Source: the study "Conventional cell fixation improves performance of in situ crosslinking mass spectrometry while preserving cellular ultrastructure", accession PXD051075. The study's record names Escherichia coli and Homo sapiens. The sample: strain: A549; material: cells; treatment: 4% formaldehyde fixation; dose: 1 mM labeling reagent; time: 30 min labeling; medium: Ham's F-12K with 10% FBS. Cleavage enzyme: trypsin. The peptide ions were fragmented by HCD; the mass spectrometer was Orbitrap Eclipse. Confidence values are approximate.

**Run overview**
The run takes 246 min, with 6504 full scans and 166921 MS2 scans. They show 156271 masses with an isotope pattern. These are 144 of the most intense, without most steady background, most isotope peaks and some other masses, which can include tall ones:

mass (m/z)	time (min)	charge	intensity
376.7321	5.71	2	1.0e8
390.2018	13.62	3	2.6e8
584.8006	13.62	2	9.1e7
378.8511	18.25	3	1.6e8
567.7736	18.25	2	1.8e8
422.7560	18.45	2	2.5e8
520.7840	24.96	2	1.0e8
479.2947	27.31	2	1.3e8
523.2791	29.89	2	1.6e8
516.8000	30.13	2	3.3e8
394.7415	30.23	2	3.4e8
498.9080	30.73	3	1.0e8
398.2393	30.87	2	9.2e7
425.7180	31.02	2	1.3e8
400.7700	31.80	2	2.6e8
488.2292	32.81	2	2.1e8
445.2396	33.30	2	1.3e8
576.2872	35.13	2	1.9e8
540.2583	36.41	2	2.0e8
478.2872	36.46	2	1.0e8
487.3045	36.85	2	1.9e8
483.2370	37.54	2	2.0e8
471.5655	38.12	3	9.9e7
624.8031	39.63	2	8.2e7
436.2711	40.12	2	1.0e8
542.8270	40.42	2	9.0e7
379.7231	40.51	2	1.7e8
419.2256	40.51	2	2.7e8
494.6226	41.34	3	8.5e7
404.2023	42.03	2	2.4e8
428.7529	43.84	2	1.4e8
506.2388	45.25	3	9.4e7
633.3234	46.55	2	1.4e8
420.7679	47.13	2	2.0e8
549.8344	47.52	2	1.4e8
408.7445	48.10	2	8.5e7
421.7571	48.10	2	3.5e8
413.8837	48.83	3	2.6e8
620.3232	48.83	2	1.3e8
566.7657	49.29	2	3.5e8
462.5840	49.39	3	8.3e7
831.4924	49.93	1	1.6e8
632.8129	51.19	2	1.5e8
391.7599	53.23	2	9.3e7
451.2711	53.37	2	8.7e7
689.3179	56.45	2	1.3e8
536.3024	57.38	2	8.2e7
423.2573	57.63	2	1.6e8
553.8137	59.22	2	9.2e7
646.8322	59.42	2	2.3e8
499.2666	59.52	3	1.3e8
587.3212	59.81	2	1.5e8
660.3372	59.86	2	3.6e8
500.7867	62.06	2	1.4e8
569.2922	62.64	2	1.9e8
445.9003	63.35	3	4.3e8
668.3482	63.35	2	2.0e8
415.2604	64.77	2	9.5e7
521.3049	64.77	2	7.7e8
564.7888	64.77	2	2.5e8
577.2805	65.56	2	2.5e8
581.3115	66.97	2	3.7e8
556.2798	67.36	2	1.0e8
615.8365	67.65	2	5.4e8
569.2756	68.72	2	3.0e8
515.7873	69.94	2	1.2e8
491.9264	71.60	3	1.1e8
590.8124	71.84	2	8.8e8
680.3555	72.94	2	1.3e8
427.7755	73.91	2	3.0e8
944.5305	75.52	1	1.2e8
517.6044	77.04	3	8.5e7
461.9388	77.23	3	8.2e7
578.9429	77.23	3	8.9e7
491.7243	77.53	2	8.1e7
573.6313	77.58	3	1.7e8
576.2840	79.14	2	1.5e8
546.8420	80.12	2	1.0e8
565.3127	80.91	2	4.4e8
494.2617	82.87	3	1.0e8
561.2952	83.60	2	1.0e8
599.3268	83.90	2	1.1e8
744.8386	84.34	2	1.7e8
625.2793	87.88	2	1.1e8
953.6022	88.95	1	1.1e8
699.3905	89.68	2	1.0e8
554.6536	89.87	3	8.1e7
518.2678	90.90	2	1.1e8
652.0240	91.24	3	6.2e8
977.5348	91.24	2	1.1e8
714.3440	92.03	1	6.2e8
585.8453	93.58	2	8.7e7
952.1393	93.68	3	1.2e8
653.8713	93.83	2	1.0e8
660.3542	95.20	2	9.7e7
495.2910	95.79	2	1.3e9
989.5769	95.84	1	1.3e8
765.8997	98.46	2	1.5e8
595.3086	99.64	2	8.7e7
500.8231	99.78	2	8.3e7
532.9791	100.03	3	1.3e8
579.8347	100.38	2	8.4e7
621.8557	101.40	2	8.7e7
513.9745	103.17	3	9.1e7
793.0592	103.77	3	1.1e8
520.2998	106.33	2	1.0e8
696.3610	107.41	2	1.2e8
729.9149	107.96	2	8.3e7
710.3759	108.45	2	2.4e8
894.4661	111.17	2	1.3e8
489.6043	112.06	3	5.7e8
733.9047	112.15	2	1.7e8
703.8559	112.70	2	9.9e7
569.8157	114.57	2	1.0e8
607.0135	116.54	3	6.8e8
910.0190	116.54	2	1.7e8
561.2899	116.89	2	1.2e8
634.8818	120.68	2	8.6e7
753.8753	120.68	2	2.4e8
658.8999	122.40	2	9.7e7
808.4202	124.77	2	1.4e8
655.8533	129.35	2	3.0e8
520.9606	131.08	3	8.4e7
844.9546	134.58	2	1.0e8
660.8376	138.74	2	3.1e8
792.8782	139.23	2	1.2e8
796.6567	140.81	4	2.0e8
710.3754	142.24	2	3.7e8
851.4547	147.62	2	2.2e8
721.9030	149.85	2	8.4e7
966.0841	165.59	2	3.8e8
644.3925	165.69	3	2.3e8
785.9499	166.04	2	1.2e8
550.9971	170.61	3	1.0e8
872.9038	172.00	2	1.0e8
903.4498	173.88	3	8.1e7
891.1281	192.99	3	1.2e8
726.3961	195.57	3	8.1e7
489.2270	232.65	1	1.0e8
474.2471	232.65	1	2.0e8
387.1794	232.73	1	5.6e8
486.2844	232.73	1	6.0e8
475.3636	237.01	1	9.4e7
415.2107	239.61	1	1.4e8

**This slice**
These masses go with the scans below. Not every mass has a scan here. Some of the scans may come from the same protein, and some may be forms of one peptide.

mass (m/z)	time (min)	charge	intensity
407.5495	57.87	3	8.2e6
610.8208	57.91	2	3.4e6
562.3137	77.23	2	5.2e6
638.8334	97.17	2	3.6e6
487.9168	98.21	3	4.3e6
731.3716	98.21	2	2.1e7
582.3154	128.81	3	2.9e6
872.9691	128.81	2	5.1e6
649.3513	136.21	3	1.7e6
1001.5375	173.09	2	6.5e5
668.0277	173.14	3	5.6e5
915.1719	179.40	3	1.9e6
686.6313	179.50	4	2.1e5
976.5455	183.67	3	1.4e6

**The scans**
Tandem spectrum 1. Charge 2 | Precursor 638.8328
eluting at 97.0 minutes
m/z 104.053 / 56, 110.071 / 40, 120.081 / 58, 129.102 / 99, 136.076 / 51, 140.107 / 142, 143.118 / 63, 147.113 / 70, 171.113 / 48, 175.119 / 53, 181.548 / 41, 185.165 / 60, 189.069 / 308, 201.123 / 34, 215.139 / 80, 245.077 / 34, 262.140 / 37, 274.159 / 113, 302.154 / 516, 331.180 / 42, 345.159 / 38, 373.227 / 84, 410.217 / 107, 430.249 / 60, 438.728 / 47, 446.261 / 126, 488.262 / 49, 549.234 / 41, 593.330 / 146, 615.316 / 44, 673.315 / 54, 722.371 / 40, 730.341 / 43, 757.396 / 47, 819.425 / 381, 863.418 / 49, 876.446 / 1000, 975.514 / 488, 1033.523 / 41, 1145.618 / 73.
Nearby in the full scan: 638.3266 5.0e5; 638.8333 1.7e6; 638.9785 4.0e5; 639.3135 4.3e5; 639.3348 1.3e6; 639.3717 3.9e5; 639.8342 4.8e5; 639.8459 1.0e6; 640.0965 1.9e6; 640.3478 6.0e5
Ions assigned:
147.113,y1 +K
262.140,y2 +D
446.261,y3 +K(prop)
593.330,y4 +F
722.371,y5 +E
819.425,y6 +P
410.217,y6++
876.446,y7 +G
438.728,y7++
975.514,y8 +V
488.262,y8++
1145.618,y10 +GI
189.069,b2 +MG
302.154,b3 +I
129.102,y1-H2O
274.159,a3
143.118,GI-CO internal
171.113,GI internal
673.315,PEFK(prop)D internal
104.053,imm M
120.081,imm F
Candidate sequences:
  MGIVGPEFK(prop)DK	fairly high
From: Plectin (PLEC, Q15149)

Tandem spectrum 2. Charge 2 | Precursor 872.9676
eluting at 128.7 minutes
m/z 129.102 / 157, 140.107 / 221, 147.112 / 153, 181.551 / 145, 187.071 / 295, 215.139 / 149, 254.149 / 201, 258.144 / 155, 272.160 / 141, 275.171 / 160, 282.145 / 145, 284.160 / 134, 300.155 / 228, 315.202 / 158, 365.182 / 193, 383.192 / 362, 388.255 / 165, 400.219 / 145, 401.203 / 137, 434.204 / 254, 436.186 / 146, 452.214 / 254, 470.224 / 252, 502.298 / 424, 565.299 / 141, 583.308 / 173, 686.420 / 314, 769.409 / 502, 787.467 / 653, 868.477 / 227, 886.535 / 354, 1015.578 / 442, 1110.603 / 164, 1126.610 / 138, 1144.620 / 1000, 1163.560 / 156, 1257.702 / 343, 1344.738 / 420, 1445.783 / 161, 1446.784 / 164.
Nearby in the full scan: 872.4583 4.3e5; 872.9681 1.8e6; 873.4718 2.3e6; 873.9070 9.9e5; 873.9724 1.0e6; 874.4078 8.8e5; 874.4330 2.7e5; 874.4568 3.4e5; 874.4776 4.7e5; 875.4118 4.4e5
Ions assigned:
147.112,y1 +K
275.171,y2 +Q
388.255,y3 +L
502.298,y4 +N
686.420,y5 +K(prop)
787.467,y6 +T
886.535,y7 +V
1015.578,y8 +E
1144.620,y9 +E
1257.702,y10 +I
1344.738,y11 +S
1445.783,y12 +T
187.071,b2 +EG
300.155,b3 +L
401.203,b4 +T
129.102,y1-H2O
258.144,y2-NH3
1126.610,y9-H2O
282.145,b3-H2O
383.192,b4-H2O
470.224,b5-H2O
583.308,b6-H2O
272.160,a3
215.139,LT internal
400.219,TK(prop)N internal
1446.784,y12 M+1
Candidate sequences:
  EGLTSIEEVTK(prop)NLQK	fairly high
From: Plectin (PLEC, Q15149)

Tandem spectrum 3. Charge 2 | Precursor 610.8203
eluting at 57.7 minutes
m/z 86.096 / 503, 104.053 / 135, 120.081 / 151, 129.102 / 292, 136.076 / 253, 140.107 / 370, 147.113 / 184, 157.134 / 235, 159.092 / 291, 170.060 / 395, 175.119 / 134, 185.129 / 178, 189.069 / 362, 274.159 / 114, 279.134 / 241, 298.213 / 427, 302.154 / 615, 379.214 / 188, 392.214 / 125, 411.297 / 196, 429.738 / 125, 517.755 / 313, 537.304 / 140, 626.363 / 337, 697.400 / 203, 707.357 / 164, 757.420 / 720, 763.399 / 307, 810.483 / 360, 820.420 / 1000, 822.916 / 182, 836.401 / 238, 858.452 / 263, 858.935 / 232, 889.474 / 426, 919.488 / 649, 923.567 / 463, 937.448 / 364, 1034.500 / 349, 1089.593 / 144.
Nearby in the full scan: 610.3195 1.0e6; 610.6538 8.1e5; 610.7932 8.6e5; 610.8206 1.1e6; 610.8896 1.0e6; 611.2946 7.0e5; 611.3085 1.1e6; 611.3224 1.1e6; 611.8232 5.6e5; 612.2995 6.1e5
Relative to scan 1, the neutral mass is about 56.03 Da lighter. The peaks in common include that scan's b2, b3 and y1. Shifted by that mass: that scan's y4 to 537.304, y6 to 763.399, y7 to 820.420, y8 to 919.488, y10 to 1089.593.
Ions assigned:
147.113,y1 +K
537.304,y4 +FKD
763.399,y6 +PE
820.420,y7 +G
919.488,y8 +V
1089.593,y10 +GI
189.069,b2 +MG
302.154,b3 +I
129.102,y1-H2O
274.159,a3
86.096,imm L/I
104.053,imm M
120.081,imm F
Candidate sequences:
  MGIVGPEFKDK	high
From: Plectin (PLEC, Q15149)
Likely co-fragmented peptide: WPTETDVSSAK, charge 2, m/z 610.79; its peaks: y4 392.214, y7 707.357, y8 836.401, y9 937.448, y10 1034.500

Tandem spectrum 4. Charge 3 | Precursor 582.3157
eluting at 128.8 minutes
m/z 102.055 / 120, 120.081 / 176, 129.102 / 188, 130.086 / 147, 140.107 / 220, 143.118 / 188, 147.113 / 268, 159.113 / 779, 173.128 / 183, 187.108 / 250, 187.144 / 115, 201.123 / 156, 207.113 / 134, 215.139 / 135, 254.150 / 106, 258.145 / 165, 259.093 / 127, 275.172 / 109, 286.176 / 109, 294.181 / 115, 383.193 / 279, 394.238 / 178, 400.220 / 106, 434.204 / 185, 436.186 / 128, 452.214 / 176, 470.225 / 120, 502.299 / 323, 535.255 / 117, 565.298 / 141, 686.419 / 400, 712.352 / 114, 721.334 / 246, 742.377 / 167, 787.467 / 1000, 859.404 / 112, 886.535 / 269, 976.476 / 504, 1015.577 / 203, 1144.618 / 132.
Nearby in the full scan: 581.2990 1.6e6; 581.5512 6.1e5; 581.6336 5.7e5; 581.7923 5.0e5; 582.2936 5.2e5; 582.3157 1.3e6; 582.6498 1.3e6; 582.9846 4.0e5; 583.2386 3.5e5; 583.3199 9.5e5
Same neutral mass as scan 2, in a different charge state and at about the same time. The peaks in common include that scan's y1, y2, y4, y5, y6, y7, y8 and y9.
Ions assigned:
147.113,y1 +K
275.172,y2 +Q
502.299,y4 +NL
686.419,y5 +K(prop)
787.467,y6 +T
394.238,y6++
886.535,y7 +V
1015.577,y8 +E
1144.618,y9 +E
859.404,b8
129.102,y1-H2O
130.086,y1-NH3
258.145,y2-NH3
383.193,b4-H2O
470.225,b5-H2O
712.352,b7-H2O
102.055,a1
173.128,SI-CO internal
187.144,LT-CO internal
201.123,SI internal
215.139,LT internal
259.093,EE internal
286.176,TK(prop) internal
400.220,TK(prop)N internal
Candidate sequences:
  EGLTSIEEVTK(prop)NLQK	fairly high
From: Plectin (PLEC, Q15149)

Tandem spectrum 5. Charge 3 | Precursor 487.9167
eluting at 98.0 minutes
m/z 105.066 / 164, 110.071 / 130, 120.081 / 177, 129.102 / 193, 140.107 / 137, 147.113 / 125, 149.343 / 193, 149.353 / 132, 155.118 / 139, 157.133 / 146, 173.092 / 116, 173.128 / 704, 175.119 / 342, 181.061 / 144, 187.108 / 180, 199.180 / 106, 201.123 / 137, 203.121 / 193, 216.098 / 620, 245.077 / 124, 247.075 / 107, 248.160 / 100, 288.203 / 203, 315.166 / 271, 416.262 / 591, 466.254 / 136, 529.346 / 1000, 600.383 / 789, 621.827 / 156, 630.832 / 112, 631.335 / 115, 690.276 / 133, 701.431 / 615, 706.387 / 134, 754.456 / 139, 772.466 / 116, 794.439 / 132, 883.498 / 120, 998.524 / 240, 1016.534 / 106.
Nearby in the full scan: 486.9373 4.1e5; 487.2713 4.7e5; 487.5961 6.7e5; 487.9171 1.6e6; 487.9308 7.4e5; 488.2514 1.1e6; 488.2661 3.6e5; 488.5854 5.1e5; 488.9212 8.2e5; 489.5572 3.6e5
Ions assigned:
175.119,y1 +R
288.203,y2 +L
416.262,y3 +Q
529.346,y4 +L
600.383,y5 +A
701.431,y6 +T
772.466,y7 +A
1016.534,y9 +DE
216.098,b2 +SQ
315.166,b3 +V
690.276,b6 +MDE
754.456,y7-H2O
883.498,y8-H2O
998.524,y9-H2O
173.092,AT internal
245.077,DE internal
247.075,MD internal
Candidate sequences:
  SQVMDEATALQLR	high
From: Plectin (PLEC, Q15149)

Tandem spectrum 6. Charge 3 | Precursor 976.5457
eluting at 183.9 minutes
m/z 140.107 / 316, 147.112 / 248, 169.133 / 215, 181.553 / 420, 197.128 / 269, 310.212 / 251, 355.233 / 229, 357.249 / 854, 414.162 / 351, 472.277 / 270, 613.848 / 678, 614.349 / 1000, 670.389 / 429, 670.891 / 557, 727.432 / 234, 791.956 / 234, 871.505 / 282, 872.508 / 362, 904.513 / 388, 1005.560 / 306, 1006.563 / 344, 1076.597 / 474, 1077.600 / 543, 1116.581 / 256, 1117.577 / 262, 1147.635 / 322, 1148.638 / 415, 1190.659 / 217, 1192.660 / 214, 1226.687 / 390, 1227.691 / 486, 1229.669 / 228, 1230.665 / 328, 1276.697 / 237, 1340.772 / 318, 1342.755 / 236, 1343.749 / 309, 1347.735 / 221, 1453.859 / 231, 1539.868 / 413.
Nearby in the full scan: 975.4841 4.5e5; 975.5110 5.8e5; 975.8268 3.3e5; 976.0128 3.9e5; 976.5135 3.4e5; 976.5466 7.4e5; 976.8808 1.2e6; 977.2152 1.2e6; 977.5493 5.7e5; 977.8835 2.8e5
Ions assigned:
147.112,y1 +K
357.249,y3 +PI
472.277,y4 +D
904.513,y8
1005.560,y9 +T
1076.597,y10 +A
1147.635,y11 +A
1230.665,y23++
1343.749,y25++ +II
355.233,b3 +K(prop)GI
1226.687,b11
613.848,b11++
670.389,b12++ +L
614.349,b11++ M+1
670.891,b12++ M+1
1006.563,y9 M+1
1077.600,y10 M+1
1148.638,y11 M+1
1227.691,b11 M+1
Candidate sequences:
  K(prop)GIIRPGTAFELLEAQAATGYVIDPIK	low
From: Plectin (PLEC, Q15149), if the peptide is right

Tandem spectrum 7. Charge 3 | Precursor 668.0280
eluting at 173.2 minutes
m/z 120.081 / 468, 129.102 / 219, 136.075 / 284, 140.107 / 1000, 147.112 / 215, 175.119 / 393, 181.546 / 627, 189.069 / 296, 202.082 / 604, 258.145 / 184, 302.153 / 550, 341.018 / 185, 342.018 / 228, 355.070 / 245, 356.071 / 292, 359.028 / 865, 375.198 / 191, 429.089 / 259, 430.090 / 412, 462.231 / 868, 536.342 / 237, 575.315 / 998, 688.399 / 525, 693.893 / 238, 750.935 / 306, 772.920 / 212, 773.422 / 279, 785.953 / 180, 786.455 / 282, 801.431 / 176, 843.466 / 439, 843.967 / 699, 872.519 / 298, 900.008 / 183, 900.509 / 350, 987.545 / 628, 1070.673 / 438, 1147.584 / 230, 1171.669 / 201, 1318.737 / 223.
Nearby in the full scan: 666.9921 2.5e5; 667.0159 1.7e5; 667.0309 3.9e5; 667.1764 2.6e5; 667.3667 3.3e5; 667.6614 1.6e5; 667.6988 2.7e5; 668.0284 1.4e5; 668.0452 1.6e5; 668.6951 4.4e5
Compared with scan 1, this peptide measures about 725.41 Da heavier. Shared peaks include scan 1's b2 and b3. Moved by the same mass, divided by the ion's charge: that scan's y1 to 872.519 (y7 here), y2 to 987.545 (y8 here), y3 to 1171.669 (y9 here), y4 to 1318.737 (y10 here), y6++ to 772.920 (y12++ here).
Ions assigned:
175.119,y1 +R
375.198,y3 +AE
462.231,y4 +S
575.315,y5 +L
688.399,y6 +L
872.519,y7 +K(prop)
987.545,y8 +D
1171.669,y9 +K(prop)
1318.737,y10 +F
772.920,y12++ +PE
801.431,y13++ +G
189.069,b2 +MG
302.153,b3 +I
120.081,imm F
773.422,y12++ M+1
Candidate sequences:
  MGIVGPEFK(prop)DK(prop)LLSAER	fairly high
From: Plectin (PLEC, Q15149)

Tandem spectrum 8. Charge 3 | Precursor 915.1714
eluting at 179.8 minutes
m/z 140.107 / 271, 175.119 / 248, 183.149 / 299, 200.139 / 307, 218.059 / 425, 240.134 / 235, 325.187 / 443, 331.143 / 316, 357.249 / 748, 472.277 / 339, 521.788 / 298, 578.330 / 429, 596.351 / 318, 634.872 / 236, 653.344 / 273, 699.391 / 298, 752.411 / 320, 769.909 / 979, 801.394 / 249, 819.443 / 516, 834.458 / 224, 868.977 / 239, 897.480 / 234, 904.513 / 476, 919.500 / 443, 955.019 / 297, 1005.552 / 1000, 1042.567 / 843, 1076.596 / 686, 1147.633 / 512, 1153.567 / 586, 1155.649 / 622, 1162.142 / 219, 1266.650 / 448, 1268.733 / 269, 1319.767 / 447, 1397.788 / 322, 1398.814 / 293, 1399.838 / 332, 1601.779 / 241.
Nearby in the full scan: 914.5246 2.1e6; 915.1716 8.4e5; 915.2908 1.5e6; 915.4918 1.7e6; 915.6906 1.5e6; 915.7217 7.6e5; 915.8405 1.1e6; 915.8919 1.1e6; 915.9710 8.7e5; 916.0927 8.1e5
Ions assigned:
357.249,y3 +PIK
472.277,y4 +D
904.513,y8
1005.552,y9 +T
1076.596,y10 +A
1147.633,y11 +A
1042.567,b10
521.788,b10++
1155.649,b11 +L
578.330,b11++
1268.733,b12 +L
634.872,b12++
1397.788,b13 +E
699.391,b13++
834.458,b16++ +AQA
Candidate sequences:
  GIIRPGTAFELLEAQAATGYVIDPIK	fairly high
From: Plectin (PLEC, Q15149)

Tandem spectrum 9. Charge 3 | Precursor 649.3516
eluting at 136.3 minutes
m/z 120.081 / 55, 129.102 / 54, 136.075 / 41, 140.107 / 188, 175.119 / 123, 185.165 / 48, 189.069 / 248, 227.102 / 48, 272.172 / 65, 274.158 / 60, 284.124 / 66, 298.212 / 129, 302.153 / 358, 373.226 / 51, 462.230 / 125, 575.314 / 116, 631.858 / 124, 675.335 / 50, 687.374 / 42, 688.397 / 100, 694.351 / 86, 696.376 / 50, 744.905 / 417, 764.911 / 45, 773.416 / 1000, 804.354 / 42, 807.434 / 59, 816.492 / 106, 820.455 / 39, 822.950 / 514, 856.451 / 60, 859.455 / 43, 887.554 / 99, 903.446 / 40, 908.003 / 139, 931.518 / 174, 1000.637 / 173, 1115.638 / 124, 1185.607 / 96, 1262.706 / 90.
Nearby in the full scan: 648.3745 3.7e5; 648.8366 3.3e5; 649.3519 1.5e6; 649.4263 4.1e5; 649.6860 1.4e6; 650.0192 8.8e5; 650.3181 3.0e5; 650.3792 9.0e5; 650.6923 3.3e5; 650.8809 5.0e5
Against scan 7, this peptide measures about 56.03 Da lighter. Shared peaks include scan 7's b2, b3, y1, y4, y5 and y6. Moved by the same mass, divided by the ion's charge: scan 7's y7 to 816.492, y8 to 931.518, y9 to 1115.638, y10 to 1262.706, y12++ to 744.905.
Ions assigned:
175.119,y1 +R
462.230,y4 +SAE
575.314,y5 +L
688.397,y6 +L
816.492,y7 +K
931.518,y8 +D
1115.638,y9 +K(prop)
1262.706,y10 +F
631.858,y10++
696.376,y11++ +E
744.905,y12++ +P
773.416,y13++ +G
822.950,y14++ +V
908.003,y16++ +GI
189.069,b2 +MG
302.153,b3 +I
687.374,y11-H2O++
274.158,a3
227.102,PE internal
284.124,GPE internal
120.081,imm F
Candidate sequences:
  MGIVGPEFK(prop)DKLLSAER	fairly high
From: Plectin (PLEC, Q15149)

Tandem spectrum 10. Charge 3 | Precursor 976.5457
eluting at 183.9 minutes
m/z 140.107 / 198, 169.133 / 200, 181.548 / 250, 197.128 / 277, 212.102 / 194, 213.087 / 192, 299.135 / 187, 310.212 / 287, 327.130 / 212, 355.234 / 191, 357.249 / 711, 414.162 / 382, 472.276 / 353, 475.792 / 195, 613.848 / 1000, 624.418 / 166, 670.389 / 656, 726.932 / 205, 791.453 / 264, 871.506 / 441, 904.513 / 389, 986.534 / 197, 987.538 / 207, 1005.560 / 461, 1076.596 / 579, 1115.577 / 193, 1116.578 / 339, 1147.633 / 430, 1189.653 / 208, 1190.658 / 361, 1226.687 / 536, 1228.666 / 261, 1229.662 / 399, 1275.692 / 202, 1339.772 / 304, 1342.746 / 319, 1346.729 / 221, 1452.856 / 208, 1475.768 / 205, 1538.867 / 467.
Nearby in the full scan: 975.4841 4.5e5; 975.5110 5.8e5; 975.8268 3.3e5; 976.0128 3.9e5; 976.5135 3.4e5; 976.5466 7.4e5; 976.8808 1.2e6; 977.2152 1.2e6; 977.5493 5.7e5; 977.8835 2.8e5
Ions assigned:
357.249,y3 +PIK
472.276,y4 +D
904.513,y8
1005.560,y9 +T
1076.596,y10 +A
1147.633,y11 +A
1275.692,y12 +Q
1346.729,y13 +A
1475.768,y14 +E
355.234,b3 +K(prop)GI
624.418,b5 +IR
475.792,b9++
1226.687,b11 +FE
613.848,b11++
1339.772,b12 +L
670.389,b12++
1452.856,b13 +L
726.932,b13++
791.453,b14++ +E
213.087,DP internal
Candidate sequences:
  K(prop)GIIRPGTAFELLEAQAATGYVIDPIK	low
  (prop)-KGIIRPGTAFELLEAQAATGYVIDPIK	low
From: Plectin (PLEC, Q15149)

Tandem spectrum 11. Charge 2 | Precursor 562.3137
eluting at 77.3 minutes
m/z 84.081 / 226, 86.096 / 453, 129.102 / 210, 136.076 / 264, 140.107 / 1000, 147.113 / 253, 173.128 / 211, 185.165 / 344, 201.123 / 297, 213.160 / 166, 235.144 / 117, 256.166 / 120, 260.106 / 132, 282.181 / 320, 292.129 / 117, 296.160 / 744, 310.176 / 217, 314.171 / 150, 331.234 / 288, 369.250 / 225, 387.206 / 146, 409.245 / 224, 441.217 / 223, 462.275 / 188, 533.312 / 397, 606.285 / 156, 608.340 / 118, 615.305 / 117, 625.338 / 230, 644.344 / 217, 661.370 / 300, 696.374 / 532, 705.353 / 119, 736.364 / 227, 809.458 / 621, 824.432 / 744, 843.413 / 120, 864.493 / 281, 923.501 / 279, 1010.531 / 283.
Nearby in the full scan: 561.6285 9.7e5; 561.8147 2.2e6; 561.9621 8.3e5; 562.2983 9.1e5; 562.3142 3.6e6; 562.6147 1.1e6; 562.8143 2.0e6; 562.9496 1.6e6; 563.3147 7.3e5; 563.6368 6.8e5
Ions assigned:
147.113,y1 +K
331.234,y2 +K(prop)
462.275,y3 +M
533.312,y4 +A
661.370,y5 +Q
824.432,y6 +Y
923.501,y7 +V
1010.531,y8 +S
201.123,b2 +LS
129.102,y1-H2O
282.181,b3-H2O
644.344,b6-H2O
173.128,a2
387.206,AMK(prop) internal
84.081,imm K-NH3
86.096,imm L/I
136.076,imm Y
Candidate sequences:
  LSVYQAMK(prop)K	fairly high
From: Plectin (PLEC, Q15149)

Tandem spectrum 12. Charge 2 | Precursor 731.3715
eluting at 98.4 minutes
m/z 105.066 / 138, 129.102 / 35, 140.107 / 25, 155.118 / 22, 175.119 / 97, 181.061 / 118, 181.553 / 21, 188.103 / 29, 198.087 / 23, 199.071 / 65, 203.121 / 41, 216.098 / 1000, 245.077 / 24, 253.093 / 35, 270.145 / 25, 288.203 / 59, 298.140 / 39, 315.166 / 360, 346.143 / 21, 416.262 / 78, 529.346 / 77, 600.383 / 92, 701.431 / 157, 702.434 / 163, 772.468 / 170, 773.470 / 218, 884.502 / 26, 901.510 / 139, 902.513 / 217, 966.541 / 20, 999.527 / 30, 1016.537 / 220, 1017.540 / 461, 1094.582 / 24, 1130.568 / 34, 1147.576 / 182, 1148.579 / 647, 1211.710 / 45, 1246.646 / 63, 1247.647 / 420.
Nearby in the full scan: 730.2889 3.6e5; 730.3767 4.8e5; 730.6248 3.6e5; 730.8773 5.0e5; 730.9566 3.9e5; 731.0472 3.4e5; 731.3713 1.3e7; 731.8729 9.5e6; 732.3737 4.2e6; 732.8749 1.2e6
The same neutral mass as scan 5, in a different charge state and at about the same time. The peaks in common include that scan's y1, y2, y3, y4, y5, y6, y7 and y9.
Ions assigned:
175.119,y1 +R
288.203,y2 +L
416.262,y3 +Q
529.346,y4 +L
600.383,y5 +A
701.431,y6 +T
772.468,y7 +A
901.510,y8 +E
1016.537,y9 +D
1147.576,y10 +M
1246.646,y11 +V
216.098,b2 +SQ
315.166,b3 +V
198.087,b2-H2O
199.071,b2-NH3
298.140,b3-NH3
188.103,a2
245.077,DE internal
346.143,VMD internal
Candidate sequences:
  SQVMDEATALQLR	high
From: Plectin (PLEC, Q15149)

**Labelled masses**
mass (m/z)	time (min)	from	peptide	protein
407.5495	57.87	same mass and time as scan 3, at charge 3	MGIVGPEFKDK	PLEC
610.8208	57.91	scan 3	MGIVGPEFKDK	PLEC
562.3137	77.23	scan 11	LSVYQAMK(prop)K	PLEC
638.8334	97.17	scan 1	MGIVGPEFK(prop)DK	PLEC
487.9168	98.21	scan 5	SQVMDEATALQLR	PLEC
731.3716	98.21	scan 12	SQVMDEATALQLR	PLEC
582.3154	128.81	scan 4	EGLTSIEEVTK(prop)NLQK	PLEC
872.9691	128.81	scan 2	EGLTSIEEVTK(prop)NLQK	PLEC
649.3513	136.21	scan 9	MGIVGPEFK(prop)DKLLSAER	PLEC
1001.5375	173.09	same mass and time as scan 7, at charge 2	MGIVGPEFK(prop)DK(prop)LLSAER	PLEC
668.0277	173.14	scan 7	MGIVGPEFK(prop)DK(prop)LLSAER	PLEC
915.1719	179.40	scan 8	GIIRPGTAFELLEAQAATGYVIDPIK	PLEC
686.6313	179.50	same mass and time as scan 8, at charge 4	GIIRPGTAFELLEAQAATGYVIDPIK	PLEC
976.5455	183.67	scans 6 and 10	K(prop)GIIRPGTAFELLEAQAATGYVIDPIK (site uncertain)	PLEC

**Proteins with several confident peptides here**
- Scans 1, 2, 3, 4, 5, 7, 8, 9, 10, 11 and 12: 7 peptides of Plectin (PLEC, Q15149). These scans cover residues 4037-4064, 4084-4118 and 4130-4146 of its 4684 residues. Scan 6 may belong here too.